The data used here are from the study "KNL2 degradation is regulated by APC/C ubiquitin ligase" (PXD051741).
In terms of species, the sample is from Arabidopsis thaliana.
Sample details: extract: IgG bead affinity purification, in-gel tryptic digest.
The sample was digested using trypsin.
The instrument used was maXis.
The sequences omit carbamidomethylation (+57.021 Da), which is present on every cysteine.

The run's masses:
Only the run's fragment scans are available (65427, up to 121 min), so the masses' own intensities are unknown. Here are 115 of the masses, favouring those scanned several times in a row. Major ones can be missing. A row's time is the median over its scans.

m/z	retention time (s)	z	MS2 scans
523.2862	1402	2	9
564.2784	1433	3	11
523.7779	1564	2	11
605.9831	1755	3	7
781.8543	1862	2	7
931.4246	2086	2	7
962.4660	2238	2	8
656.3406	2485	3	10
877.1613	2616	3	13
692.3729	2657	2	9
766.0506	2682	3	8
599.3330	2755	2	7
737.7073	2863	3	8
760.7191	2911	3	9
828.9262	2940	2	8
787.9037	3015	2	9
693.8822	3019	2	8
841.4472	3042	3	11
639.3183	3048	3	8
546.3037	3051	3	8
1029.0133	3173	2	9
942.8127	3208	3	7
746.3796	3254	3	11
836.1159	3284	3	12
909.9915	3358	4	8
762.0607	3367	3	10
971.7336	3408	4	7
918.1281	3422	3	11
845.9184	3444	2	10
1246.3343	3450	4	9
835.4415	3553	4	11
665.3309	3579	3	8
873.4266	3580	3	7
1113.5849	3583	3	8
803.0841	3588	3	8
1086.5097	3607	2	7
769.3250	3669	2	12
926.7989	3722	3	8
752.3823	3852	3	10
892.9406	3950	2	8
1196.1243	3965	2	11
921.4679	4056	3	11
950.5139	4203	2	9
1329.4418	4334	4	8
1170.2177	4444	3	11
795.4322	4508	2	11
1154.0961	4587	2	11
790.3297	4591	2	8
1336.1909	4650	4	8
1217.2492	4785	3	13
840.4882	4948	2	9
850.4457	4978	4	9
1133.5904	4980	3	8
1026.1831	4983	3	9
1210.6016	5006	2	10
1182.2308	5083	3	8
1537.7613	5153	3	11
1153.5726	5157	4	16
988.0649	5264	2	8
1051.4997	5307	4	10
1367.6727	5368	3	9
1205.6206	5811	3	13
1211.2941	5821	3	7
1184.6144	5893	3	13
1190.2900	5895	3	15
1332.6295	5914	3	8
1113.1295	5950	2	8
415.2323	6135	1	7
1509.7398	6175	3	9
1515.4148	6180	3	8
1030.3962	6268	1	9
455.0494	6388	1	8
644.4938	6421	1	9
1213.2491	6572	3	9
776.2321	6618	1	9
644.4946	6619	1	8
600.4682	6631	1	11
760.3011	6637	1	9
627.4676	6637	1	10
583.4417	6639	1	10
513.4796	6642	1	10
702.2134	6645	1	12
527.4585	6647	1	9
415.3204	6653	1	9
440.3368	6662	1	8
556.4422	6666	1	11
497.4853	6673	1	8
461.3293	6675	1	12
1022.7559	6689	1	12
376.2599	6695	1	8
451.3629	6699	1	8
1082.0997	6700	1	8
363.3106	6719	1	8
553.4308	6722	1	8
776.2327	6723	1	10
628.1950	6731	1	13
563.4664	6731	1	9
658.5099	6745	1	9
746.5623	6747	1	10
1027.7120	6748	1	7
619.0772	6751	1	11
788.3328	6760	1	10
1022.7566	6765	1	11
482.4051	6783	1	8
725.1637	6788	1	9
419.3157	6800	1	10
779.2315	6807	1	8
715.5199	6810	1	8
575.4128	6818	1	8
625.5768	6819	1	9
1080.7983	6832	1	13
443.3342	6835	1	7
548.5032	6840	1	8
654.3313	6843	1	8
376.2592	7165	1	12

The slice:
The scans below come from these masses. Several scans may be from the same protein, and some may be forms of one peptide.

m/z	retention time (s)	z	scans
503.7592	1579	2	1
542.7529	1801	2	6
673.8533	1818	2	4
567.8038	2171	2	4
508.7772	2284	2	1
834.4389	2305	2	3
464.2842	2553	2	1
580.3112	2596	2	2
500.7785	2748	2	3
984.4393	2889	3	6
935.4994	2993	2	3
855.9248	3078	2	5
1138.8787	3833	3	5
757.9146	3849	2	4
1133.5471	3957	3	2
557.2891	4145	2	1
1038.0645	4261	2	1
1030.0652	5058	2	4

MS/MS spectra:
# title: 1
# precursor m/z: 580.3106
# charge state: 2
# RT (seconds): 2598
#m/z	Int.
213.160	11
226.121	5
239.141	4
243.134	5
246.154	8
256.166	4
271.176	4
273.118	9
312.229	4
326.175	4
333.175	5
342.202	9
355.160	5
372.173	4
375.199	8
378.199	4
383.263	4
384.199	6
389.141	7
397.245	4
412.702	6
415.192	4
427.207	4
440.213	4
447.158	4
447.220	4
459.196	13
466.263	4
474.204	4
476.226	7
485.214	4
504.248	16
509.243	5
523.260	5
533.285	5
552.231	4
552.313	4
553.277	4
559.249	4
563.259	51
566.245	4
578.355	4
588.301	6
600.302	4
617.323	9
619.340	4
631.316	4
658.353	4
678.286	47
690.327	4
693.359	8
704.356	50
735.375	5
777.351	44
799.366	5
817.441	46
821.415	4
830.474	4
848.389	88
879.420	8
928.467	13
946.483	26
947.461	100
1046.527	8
Fragment annotation: 213.160 is b2, 273.118 is y2-NH3, 312.229 is b3, 383.263 is b4, 459.196 is y3-NH3, 476.226 is y3, 563.259 is y4, 678.286 is y5, 777.351 is y6, 848.389 is y7, 947.461 is y8, 1046.527 is y9
Assignment: IVVAVDSWDR
Match confidence: firm
From: Exosome complex exonuclease RRP44 homolog A (RRP44A, Q9SHL7)

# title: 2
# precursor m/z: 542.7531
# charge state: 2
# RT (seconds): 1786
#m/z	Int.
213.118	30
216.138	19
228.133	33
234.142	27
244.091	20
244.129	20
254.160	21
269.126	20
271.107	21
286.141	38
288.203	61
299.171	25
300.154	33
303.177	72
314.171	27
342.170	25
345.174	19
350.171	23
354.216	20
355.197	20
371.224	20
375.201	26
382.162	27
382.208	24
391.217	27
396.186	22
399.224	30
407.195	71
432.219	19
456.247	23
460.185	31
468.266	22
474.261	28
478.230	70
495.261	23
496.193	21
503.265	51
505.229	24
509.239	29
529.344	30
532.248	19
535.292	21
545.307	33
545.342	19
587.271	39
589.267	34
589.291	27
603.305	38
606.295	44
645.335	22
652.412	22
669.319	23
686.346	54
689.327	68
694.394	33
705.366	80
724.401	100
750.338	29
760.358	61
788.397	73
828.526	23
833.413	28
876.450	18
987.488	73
Fragment annotation: 407.195 is y3, 478.230 is y4, 589.267 is b5-H2O, 606.295 is y5, 705.366 is y6
Assignment: DTYVQAMEK
Match confidence: good
From: Exosome complex exonuclease RRP44 homolog A (RRP44A, Q9SHL7)

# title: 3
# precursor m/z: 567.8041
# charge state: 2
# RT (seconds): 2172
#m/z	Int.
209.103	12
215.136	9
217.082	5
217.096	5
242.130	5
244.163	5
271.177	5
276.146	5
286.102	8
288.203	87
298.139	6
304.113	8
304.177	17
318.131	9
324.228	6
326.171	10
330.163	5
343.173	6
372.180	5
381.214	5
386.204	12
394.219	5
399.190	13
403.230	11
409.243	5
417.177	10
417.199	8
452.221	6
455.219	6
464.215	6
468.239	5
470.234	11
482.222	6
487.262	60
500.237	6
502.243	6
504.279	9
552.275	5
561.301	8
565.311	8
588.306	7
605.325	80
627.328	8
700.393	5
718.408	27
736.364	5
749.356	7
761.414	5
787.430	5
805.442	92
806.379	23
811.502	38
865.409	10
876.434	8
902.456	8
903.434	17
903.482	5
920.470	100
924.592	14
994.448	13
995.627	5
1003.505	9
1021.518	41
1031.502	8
Fragment annotation: 215.136 is b2, 217.082 is int(TD), 271.177 is y2-NH3, 286.102 is int(TDS-H2O), 288.203 is y2, 304.113 is int(TDS), 318.131 is int(TTD), 330.163 is b3, 386.204 is y3-NH3, 394.219 is y7-H2O++, 399.190 is b4-H2O, 403.230 is y3, 417.199 is b4, 452.221 is y8-NH3++, 504.279 is y4, 605.325 is y5, 700.393 is y6-H2O, 718.408 is y6, 787.430 is y7-H2O, 805.442 is y7, 902.456 is y8-H2O, 903.434 is y8-NH3, 920.470 is y8, 1003.505 is y9-H2O, 1021.518 is y9
Assignment: LTDSLTTDLR
Match confidence: firm
From: Exosome complex exonuclease RRP44 homolog A (RRP44A, Q9SHL7)

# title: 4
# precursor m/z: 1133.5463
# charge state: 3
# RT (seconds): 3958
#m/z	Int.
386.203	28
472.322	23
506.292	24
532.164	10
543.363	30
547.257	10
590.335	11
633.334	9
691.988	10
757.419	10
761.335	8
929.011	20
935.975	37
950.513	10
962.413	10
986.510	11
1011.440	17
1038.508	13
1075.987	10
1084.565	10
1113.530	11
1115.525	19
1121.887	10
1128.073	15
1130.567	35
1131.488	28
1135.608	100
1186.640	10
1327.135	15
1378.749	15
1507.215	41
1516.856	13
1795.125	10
Fragment annotation: 386.203 is b4, 962.413 is y17++, 1378.749 is b13, 1507.215 is y27++
Assignment: SLGQPELLDLLAQPTNEDITMEDADDSRPSK
Match confidence: tentative
From: Exosome complex exonuclease RRP44 homolog A (RRP44A, Q9SHL7), if the peptide is right

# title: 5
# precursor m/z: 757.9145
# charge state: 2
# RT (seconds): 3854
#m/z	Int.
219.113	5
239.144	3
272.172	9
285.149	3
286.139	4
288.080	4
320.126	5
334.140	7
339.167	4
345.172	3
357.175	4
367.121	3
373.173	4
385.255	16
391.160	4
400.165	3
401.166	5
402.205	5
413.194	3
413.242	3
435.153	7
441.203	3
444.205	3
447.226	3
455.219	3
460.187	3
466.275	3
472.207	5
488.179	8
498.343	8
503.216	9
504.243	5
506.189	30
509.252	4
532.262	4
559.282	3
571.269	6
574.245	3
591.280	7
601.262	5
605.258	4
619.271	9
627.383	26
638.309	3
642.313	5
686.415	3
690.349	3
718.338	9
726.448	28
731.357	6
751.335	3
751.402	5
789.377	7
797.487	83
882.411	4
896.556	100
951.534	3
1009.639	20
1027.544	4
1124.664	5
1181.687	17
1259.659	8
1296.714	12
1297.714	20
Fragment annotation: 219.113 is b2, 272.172 is y2, 286.139 is int(GDI), 288.080 is int(DGD), 320.126 is int(FDG), 334.140 is b3, 385.255 is y3, 391.160 is b4, 401.166 is int(DGDI), 413.242 is int(AVEL), 435.153 is int(FDGD), 488.179 is b5-H2O, 498.343 is y4, 506.189 is b5, 591.280 is a6, 601.262 is b6-H2O, 619.271 is b6, 627.383 is y5, 690.349 is a7, 718.338 is b7, 726.448 is y6, 789.377 is b8, 797.487 is y7, 896.556 is y8, 1009.639 is y9, 1124.664 is y10, 1181.687 is y11, 1296.714 is y12
Assignment: AFDGDIVAVELLPR
Match confidence: firm
From: Exosome complex exonuclease RRP44 homolog A (RRP44A, Q9SHL7)

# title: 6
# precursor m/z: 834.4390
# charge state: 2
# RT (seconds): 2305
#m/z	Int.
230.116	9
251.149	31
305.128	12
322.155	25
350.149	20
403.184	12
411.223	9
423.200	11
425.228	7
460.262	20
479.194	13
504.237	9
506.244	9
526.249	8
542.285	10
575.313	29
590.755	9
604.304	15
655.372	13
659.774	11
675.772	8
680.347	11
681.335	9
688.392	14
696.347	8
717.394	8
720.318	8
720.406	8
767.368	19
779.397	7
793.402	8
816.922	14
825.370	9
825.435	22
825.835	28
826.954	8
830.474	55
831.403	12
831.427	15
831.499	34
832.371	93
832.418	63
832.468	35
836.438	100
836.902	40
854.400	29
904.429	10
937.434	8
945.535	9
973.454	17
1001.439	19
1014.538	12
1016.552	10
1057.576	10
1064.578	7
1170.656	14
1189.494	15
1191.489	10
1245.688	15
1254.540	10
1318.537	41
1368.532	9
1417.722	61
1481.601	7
Fragment annotation: 251.149 is b2, 423.200 is b4, 506.244 is b5-H2O, 604.304 is y5, 717.394 is y6, 825.435 is prec-H2O++, 830.474 is y7, 1064.578 is b10, 1245.688 is y11, 1417.722 is y13
Assignment: HLGDTSQVLLVTNDR
Match confidence: good
From: Exosome complex exonuclease RRP44 homolog A (RRP44A, Q9SHL7)

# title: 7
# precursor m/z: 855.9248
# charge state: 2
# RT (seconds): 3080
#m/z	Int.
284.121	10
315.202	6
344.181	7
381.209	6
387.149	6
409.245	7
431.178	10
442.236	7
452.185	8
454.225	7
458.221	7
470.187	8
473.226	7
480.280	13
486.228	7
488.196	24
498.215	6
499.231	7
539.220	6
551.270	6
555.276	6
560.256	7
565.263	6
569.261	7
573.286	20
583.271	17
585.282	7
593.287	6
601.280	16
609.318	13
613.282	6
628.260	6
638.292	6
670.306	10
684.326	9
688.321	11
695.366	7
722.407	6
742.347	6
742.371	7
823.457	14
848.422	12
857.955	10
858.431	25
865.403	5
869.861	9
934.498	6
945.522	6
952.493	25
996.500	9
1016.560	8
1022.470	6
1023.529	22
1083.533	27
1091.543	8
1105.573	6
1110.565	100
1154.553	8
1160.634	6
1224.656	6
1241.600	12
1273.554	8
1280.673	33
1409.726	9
Fragment annotation: 284.121 is b3-H2O, 344.181 is int(ETI), 409.245 is y3, 431.178 is b4, 470.187 is b5-H2O, 473.226 is int(ETIE), 480.280 is y4, 488.196 is b5, 573.286 is a6, 583.271 is b6-H2O, 601.280 is b6, 609.318 is y5, 670.306 is b7-H2O, 688.321 is b7, 722.407 is y6, 823.457 is y7, 934.498 is y8-H2O, 952.493 is y8, 1023.529 is y9, 1110.565 is y10, 1280.673 is y12, 1409.726 is y13
Assignment: ATEEGISAETIEAYVK
Match confidence: firm
From: Exosome complex exonuclease RRP44 homolog A (RRP44A, Q9SHL7)

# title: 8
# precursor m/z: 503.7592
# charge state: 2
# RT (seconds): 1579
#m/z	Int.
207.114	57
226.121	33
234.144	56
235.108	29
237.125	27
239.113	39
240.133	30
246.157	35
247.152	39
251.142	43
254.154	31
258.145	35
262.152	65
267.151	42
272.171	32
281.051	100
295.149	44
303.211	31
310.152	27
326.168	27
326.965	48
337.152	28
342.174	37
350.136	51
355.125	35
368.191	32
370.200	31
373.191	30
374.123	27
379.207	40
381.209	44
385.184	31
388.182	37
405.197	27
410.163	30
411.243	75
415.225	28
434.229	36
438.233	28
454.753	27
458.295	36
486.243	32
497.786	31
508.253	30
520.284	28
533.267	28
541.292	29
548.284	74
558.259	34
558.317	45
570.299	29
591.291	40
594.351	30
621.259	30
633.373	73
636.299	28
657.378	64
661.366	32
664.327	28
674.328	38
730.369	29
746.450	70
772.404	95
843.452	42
Fragment annotation: 207.114 is a2, 235.108 is b2, 295.149 is y2-NH3, 350.136 is b3, 411.243 is y3, 541.292 is y4-NH3, 558.317 is y4, 657.378 is y5, 772.404 is y6, 843.452 is y7
Assignment: YADVFVHR
Match confidence: firm
From: Exosome complex exonuclease RRP44 homolog A (RRP44A, Q9SHL7)

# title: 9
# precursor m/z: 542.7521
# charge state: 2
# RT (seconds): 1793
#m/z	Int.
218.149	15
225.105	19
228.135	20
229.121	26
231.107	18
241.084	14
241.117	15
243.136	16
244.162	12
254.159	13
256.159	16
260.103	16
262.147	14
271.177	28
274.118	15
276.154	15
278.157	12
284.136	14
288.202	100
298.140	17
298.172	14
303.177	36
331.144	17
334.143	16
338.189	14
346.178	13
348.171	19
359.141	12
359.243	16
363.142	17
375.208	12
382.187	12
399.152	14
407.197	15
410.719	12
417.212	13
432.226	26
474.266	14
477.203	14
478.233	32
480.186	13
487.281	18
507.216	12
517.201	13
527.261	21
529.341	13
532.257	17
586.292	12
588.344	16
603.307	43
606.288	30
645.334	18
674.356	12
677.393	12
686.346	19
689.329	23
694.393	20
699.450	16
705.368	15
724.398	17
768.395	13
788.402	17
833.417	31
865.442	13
The same precursor as scan 2 and at about the same time. The peaks in common include scan 2's y3, y4, y5 and y6.
Fragment annotation: 231.107 is y4-NH3++, 276.154 is y2, 407.197 is y3, 478.233 is y4, 606.288 is y5, 705.368 is y6
Assignment: DTYVQAMEK
Match confidence: good
From: Exosome complex exonuclease RRP44 homolog A (RRP44A, Q9SHL7)

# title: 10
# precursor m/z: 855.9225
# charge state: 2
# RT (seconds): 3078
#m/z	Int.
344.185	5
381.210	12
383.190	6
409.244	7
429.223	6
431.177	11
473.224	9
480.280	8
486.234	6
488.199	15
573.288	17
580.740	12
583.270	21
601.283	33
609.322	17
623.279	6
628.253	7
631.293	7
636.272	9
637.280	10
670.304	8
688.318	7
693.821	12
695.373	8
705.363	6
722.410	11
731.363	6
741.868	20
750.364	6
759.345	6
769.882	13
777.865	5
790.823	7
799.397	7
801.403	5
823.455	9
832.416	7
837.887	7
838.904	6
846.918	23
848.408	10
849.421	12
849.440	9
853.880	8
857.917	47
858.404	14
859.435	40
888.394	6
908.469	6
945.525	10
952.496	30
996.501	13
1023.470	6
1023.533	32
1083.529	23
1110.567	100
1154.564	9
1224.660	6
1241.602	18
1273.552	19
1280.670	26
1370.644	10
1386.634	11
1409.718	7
The same precursor as scan 7 and at about the same time. Recurring here: scan 7's y5, y6, y7, y8, y9, y10, y12 and y13.
Fragment annotation: 409.244 is y3, 431.177 is b4, 473.224 is int(ETIE), 480.280 is y4, 488.199 is b5, 573.288 is a6, 583.270 is b6-H2O, 601.283 is b6, 609.322 is y5, 670.304 is b7-H2O, 688.318 is b7, 705.363 is y13++, 722.410 is y6, 759.345 is b8, 769.882 is y14++, 823.455 is y7, 846.918 is prec-H2O++, 888.394 is b9, 952.496 is y8, 1023.533 is y9, 1110.567 is y10, 1280.670 is y12, 1409.718 is y13
Assignment: ATEEGISAETIEAYVK
Match confidence: firm
From: Exosome complex exonuclease RRP44 homolog A (RRP44A, Q9SHL7)

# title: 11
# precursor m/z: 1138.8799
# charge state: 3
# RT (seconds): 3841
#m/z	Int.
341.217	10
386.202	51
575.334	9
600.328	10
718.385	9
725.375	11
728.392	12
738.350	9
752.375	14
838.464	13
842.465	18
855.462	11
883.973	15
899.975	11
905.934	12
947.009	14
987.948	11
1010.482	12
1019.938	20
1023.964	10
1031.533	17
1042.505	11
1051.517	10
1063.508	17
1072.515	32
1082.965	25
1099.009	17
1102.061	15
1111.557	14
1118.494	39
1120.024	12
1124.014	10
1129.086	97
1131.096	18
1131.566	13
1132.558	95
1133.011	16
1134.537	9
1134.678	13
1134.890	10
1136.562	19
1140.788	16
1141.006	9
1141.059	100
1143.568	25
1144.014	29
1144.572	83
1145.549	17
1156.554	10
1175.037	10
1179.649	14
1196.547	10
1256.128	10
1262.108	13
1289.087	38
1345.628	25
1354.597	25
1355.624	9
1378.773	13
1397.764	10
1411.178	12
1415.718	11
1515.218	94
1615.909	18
Fragment annotation: 386.202 is b4, 725.375 is b7, 838.464 is b8, 1082.965 is y19++, 1118.494 is y20++, 1175.037 is y21++, 1179.649 is b11, 1289.087 is y23++, 1345.628 is y24++, 1378.773 is b13, 1515.218 is y27++
Assignment: SLGQPELLDLLAQPTNEDITM(+15.99)EDADDSRPSK
Match confidence: tentative
From: Exosome complex exonuclease RRP44 homolog A (RRP44A, Q9SHL7), if the peptide is right

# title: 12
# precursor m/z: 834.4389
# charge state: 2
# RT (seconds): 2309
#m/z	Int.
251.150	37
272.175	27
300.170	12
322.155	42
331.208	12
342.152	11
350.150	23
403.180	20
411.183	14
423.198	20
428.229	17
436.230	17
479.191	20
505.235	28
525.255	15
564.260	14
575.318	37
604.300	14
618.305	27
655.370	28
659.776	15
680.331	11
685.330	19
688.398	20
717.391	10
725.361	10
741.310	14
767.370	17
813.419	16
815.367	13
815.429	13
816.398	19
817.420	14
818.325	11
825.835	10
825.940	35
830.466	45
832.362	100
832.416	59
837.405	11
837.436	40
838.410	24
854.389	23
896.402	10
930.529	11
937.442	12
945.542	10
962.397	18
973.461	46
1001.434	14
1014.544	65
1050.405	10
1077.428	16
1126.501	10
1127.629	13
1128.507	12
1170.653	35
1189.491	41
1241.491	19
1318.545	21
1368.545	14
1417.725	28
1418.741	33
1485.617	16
Same precursor as scan 6 and at about the same time. Recurring here: that scan's b2, b4, y5, y6, y7 and y13.
Fragment annotation: 251.150 is b2, 423.198 is b4, 505.235 is y4, 604.300 is y5, 717.391 is y6, 825.940 is prec-NH3++, 830.466 is y7, 838.410 is b8, 1417.725 is y13
Assignment: HLGDTSQVLLVTNDR
Match confidence: good
From: Exosome complex exonuclease RRP44 homolog A (RRP44A, Q9SHL7)

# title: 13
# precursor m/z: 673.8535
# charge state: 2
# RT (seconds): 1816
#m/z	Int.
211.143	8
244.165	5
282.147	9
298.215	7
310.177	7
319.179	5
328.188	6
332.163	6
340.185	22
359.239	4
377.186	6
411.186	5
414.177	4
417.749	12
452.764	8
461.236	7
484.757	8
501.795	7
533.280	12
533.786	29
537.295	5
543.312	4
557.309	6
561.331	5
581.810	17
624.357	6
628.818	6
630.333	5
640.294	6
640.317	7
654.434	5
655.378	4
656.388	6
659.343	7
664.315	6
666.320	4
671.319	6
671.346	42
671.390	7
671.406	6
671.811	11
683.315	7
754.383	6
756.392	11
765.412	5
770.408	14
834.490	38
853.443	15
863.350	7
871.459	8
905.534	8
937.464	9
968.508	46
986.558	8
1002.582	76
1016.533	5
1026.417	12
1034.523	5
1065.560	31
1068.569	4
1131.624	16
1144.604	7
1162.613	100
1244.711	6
Fragment annotation: 282.147 is b3, 310.177 is y2, 461.236 is int(PTYV), 484.757 is y8++, 533.280 is y9++, 581.810 is y10++, 630.333 is y11++, 659.343 is int(PTPTYV), 770.408 is y6, 853.443 is y7-H2O, 871.459 is y7, 968.508 is y8, 1065.560 is y9, 1144.604 is y10-H2O, 1162.613 is y10
Assignment: SPPPPTPTYVYK
Match confidence: firm
From: Proline-rich extensin-like family protein (AXX17_At2g40630, A0A178VNN8)

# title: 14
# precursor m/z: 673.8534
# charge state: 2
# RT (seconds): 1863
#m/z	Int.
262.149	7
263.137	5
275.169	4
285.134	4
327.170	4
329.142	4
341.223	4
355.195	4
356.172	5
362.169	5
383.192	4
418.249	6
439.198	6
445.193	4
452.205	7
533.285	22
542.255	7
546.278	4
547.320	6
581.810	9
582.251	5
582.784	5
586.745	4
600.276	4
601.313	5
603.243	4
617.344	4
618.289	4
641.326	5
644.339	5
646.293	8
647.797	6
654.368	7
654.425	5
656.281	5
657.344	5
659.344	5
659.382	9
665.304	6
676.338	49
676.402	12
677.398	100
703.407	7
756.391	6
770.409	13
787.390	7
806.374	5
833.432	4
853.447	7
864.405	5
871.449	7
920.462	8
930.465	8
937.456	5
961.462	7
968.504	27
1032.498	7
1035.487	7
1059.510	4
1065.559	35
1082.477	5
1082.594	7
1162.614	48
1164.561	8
Same precursor as scan 13. The peaks in common include that scan's y6, y7, y8, y9, y9++, y10 and y10++.
Fragment annotation: 362.169 is int(PTY), 533.285 is y9++, 581.810 is y10++, 659.344 is int(PTPTYV), 770.409 is y6, 853.447 is y7-H2O, 871.449 is y7, 968.504 is y8, 1065.559 is y9, 1162.614 is y10
Assignment: SPPPPTPTYVYK
Match confidence: good
From: Proline-rich extensin-like family protein (AXX17_At2g40630, A0A178VNN8)

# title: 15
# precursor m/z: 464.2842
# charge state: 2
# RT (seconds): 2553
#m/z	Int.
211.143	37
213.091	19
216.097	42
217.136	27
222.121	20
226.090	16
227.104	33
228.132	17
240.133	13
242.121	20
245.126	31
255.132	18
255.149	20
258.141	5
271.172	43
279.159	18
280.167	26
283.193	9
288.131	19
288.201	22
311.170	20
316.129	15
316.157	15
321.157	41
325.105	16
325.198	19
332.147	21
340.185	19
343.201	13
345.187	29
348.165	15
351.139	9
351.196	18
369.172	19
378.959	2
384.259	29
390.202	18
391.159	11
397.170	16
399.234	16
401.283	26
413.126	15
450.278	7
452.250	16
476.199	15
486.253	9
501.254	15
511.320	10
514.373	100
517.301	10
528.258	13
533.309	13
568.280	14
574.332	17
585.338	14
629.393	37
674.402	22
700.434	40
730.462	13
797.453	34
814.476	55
Fragment annotation: 228.132 is b2, 271.172 is a3, 288.201 is y2, 384.259 is y3-NH3, 397.170 is b4-NH3, 399.234 is y7-NH3++, 401.283 is y3, 514.373 is y4, 629.393 is y5, 700.434 is y6, 797.453 is y7-NH3, 814.476 is y7
Assignment: INADLLLR
Match confidence: good
From: Brefeldin A-inhibited guanine nucleotide-exchange protein 3 (BIG3, Q9LPC5)

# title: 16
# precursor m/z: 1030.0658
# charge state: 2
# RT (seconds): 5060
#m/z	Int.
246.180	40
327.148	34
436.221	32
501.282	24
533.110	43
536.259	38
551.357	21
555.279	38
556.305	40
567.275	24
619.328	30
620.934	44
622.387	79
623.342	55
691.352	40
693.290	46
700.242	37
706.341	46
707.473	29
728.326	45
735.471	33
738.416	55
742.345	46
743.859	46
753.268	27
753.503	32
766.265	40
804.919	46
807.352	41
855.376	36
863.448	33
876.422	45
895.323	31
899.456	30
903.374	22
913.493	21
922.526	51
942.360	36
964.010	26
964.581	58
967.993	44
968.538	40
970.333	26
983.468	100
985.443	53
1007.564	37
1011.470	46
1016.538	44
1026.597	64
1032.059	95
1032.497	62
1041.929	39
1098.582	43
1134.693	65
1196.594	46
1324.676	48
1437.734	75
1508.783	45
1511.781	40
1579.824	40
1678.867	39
Fragment annotation: 551.357 is b6, 622.387 is b7, 623.342 is y5, 735.471 is b8, 964.581 is b10, 1134.693 is b12, 1196.594 is y11, 1324.676 is y12, 1437.734 is y13, 1508.783 is y14, 1579.824 is y15, 1678.867 is y16
Assignment: APLVVAAIQTLGNMGESLFK
Match confidence: good
From: Brefeldin A-inhibited guanine nucleotide-exchange protein 3 (BIG3, Q9LPC5)

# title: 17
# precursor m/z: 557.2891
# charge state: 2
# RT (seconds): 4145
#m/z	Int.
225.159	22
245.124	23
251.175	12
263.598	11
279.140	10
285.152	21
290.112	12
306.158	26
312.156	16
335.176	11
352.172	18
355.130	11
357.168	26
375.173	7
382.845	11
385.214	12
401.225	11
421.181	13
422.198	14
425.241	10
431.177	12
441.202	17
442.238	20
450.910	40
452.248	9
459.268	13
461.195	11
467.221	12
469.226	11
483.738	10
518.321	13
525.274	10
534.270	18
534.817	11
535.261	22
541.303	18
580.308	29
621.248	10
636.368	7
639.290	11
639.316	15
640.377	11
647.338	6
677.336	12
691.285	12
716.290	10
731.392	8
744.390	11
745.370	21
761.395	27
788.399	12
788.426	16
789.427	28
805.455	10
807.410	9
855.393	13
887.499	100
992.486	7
Fragment annotation: 306.158 is y2, 335.176 is b3-H2O, 421.181 is y3, 467.221 is b4, 534.270 is y4, 580.308 is b5, 761.395 is y6
Assignment: (-17.03)-QLQNLLDMR
Match confidence: good
From: Exosome complex exonuclease RRP44 homolog A (RRP44A, Q9SHL7)

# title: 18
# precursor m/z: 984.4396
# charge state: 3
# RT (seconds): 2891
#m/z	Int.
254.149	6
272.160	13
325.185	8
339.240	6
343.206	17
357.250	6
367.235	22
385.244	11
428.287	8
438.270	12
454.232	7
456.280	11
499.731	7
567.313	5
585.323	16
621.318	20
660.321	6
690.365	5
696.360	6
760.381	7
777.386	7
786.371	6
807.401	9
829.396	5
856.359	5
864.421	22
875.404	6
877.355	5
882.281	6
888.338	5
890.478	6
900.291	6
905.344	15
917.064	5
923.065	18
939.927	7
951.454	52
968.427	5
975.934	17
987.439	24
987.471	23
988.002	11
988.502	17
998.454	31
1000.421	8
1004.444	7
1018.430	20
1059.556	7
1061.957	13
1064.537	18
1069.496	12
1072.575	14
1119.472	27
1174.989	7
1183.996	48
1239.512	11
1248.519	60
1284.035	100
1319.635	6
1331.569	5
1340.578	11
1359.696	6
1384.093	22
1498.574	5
Fragment annotation: 254.149 is b3-H2O, 272.160 is b3, 343.206 is y3, 357.250 is a4, 367.235 is b4-H2O, 385.244 is b4, 428.287 is a5, 438.270 is b5-H2O, 456.280 is b5, 499.731 is y9++, 567.313 is b6-H2O, 585.323 is b6, 660.321 is y12++, 696.360 is b7-H2O, 760.381 is y14++, 786.371 is y7, 829.396 is b8, 875.404 is y16++, 923.065 is y25+++, 939.927 is y17++, 968.427 is b18-H2O++, 998.454 is y9, 1004.444 is y18++, 1061.957 is y19++, 1069.496 is y10, 1119.472 is y20++, 1174.989 is y21-H2O++, 1183.996 is y21++, 1239.512 is y22-H2O++, 1248.519 is y22++, 1284.035 is y23++, 1319.635 is y12, 1331.569 is b25-H2O++, 1340.578 is b25++, 1384.093 is y25++
Assignment: ALSIAEEDDEEDDTVHLAPDNVDDAPR
Match confidence: firm
From: Exosome complex exonuclease RRP44 homolog A (RRP44A, Q9SHL7)

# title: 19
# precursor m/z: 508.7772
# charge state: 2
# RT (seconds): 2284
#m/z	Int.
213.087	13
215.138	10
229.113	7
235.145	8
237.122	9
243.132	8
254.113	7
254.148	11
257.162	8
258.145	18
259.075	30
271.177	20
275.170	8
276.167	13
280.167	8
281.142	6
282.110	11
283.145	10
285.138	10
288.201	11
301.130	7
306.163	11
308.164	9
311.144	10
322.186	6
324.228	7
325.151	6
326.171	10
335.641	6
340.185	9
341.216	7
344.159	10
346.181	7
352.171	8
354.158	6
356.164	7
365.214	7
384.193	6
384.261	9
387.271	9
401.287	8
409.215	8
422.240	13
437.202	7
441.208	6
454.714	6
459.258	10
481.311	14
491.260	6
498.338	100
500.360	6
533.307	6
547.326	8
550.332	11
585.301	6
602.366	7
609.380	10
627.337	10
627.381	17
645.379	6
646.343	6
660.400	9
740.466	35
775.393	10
Fragment annotation: 213.087 is b2-CH4SO, 259.075 is b2-H2O, 271.177 is y2-NH3, 288.201 is y2, 324.228 is int(PLL), 326.171 is b3-CH4SO, 340.185 is int(LEP), 384.261 is y3-NH3, 401.287 is y3, 481.311 is y4-NH3, 498.338 is y4, 627.381 is y5, 740.466 is y6
Assignment: EM(+15.99)LEPLLR
Match confidence: firm
From: Exosome complex exonuclease RRP44 homolog A (RRP44A, Q9SHL7)

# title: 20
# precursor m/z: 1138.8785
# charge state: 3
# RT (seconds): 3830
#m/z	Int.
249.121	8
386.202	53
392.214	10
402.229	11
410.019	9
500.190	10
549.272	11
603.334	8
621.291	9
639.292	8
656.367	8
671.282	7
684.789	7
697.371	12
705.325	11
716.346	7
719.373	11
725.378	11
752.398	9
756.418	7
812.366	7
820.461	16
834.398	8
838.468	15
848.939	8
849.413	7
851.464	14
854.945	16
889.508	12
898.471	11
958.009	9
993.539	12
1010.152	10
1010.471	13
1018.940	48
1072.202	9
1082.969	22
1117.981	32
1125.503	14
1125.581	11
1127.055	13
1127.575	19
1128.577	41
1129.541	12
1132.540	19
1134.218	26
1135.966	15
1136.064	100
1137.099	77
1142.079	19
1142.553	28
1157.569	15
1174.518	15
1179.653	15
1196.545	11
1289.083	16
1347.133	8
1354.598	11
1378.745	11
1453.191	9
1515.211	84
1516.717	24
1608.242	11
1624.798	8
Fragment annotation: 386.202 is b4, 725.378 is b7, 820.461 is b8-H2O, 838.468 is b8, 1018.940 is y18++, 1082.969 is y19++, 1179.653 is b11, 1289.083 is y23++, 1378.745 is b13, 1515.211 is y27++
Assignment: SLGQPELLDLLAQPTNEDITM(+15.99)EDADDSRPSK
Match confidence: tentative
From: Exosome complex exonuclease RRP44 homolog A (RRP44A, Q9SHL7), if the peptide is right

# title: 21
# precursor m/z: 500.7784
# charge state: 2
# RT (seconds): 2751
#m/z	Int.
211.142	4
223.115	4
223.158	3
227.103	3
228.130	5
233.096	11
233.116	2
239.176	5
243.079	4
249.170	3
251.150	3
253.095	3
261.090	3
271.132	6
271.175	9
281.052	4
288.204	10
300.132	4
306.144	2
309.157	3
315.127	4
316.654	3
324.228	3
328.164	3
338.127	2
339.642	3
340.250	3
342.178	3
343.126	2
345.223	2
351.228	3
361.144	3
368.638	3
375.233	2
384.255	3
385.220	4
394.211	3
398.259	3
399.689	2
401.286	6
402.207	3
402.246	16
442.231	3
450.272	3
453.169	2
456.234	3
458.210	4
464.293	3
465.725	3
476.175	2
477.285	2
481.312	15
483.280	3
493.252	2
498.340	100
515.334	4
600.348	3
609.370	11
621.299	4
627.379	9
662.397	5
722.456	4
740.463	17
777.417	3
Compared with scan 19, the neutral mass is about 16.00 Da lighter. The peaks in common include that scan's y2, y3, y4, y5 and y6.
Fragment annotation: 211.142 is int(PL), 227.103 is int(EP), 233.096 is a2, 243.079 is b2-H2O, 261.090 is b2, 271.175 is y2-NH3, 288.204 is y2, 324.228 is int(PLL), 384.255 is y3-NH3, 401.286 is y3, 481.312 is y4-NH3, 498.340 is y4, 609.370 is y5-H2O, 627.379 is y5, 722.456 is y6-H2O, 740.463 is y6
Assignment: EMLEPLLR
Match confidence: firm
From: Exosome complex exonuclease RRP44 homolog A (RRP44A, Q9SHL7)

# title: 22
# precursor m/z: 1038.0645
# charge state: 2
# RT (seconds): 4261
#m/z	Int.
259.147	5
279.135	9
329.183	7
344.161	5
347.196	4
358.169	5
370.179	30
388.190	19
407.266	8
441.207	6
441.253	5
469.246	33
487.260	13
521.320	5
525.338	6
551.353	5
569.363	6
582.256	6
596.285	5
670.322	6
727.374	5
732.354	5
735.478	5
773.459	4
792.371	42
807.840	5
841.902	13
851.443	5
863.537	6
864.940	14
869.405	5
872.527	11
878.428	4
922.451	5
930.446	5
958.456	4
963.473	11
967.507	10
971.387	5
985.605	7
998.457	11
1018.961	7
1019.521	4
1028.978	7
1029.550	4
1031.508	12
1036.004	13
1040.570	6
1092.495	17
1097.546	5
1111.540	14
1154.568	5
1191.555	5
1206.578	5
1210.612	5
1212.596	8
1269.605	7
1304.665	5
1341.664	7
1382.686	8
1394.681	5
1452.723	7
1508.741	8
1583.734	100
Against scan 16, this peptide measures about 16.00 Da heavier. The peaks in common include scan 16's b6 and b8. Shifted by that mass: that scan's y11 to 1212.596.
Fragment annotation: 407.266 is y3, 551.353 is b6, 727.374 is y13++, 735.478 is b8, 863.537 is b9, 998.457 is y9, 1029.550 is prec-NH3++, 1111.540 is y10, 1212.596 is y11
Assignment: APLVVAAIQTLGNM(+15.99)GESLFK
Match confidence: good
From: Brefeldin A-inhibited guanine nucleotide-exchange protein 3 (BIG3, Q9LPC5)

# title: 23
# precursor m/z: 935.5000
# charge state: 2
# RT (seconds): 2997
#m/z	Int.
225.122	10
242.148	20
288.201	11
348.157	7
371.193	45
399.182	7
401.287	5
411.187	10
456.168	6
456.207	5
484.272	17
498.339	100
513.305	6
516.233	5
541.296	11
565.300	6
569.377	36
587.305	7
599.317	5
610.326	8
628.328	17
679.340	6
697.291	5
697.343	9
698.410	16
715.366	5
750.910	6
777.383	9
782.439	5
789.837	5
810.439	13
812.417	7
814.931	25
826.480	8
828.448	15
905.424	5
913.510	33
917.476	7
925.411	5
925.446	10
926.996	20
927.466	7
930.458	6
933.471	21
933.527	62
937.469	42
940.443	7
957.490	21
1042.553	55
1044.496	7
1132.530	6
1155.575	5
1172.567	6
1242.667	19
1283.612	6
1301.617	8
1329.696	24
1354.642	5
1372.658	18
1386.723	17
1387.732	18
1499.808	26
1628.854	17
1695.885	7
Fragment annotation: 225.122 is b2-NH3, 242.148 is b2, 288.201 is y2, 371.193 is b3, 401.287 is y3, 484.272 is b4, 498.339 is y4, 513.305 is a5, 541.296 is b5, 569.377 is y5, 610.326 is b6-H2O, 628.328 is b6, 697.343 is b7-H2O, 698.410 is y6, 715.366 is b7, 810.439 is b8-H2O, 814.931 is y15++, 826.480 is y7, 828.448 is b8, 913.510 is y8, 926.996 is prec-NH3++, 957.490 is b9, 1042.553 is y9, 1172.567 is b11, 1242.667 is y11, 1283.612 is b12-H2O, 1301.617 is b12, 1329.696 is y12, 1354.642 is b13-H2O, 1372.658 is b13, 1386.723 is y13, 1387.732 is y13 M+1, 1499.808 is y14, 1628.854 is y15, 1695.885 is b16
Assignment: LQELGSSLESQEAPLLR
Match confidence: firm
From: Brefeldin A-inhibited guanine nucleotide-exchange protein 3 (BIG3, Q9LPC5)

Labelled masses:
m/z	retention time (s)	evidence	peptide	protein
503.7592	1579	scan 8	YADVFVHR	RRP44A
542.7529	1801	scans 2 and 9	DTYVQAMEK	RRP44A
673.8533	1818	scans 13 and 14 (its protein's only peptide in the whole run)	SPPPPTPTYVYK	Proline-rich extensin-like family protein (A0A178VNN8) (rests on one peptide)
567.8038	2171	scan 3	LTDSLTTDLR	RRP44A
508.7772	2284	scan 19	EM(+15.99)LEPLLR	RRP44A
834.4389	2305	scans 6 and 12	HLGDTSQVLLVTNDR	RRP44A
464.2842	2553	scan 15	INADLLLR	BIG3
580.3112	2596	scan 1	IVVAVDSWDR	RRP44A
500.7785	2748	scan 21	EMLEPLLR	RRP44A
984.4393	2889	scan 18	ALSIAEEDDEEDDTVHLAPDNVDDAPR	RRP44A
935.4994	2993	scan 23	LQELGSSLESQEAPLLR	BIG3
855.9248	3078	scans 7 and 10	ATEEGISAETIEAYVK	RRP44A
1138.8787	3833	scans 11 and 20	SLGQPELLDLLAQPTNEDITM(+15.99)EDADDSRPSK (uncertain)	RRP44A, if the peptide is right
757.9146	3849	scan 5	AFDGDIVAVELLPR	RRP44A
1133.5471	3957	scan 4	SLGQPELLDLLAQPTNEDITMEDADDSRPSK (uncertain)	RRP44A, if the peptide is right
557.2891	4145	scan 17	(-17.03)-QLQNLLDMR	RRP44A
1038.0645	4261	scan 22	APLVVAAIQTLGNM(+15.99)GESLFK	BIG3
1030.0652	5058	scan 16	APLVVAAIQTLGNMGESLFK	BIG3

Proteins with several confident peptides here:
- Scans 1, 2, 3, 5, 6, 7, 8, 9, 10, 12, 17, 18, 19 and 21: 10 peptides of Exosome complex exonuclease RRP44 homolog A (RRP44A, Q9SHL7). These scans cover residues 116-124, 145-159, 165-180, 271-284, 292-318, 389-407, 604-613, 699-706 and 785-792 of its 933 residues. Scans 4, 11 and 20 may belong here too.
- Scans 15, 16, 22 and 23: 3 peptides of Brefeldin A-inhibited guanine nucleotide-exchange protein 3 (BIG3, Q9LPC5). These scans cover residues 1588-1595, 1598-1614 and 1687-1706 of its 1750 residues.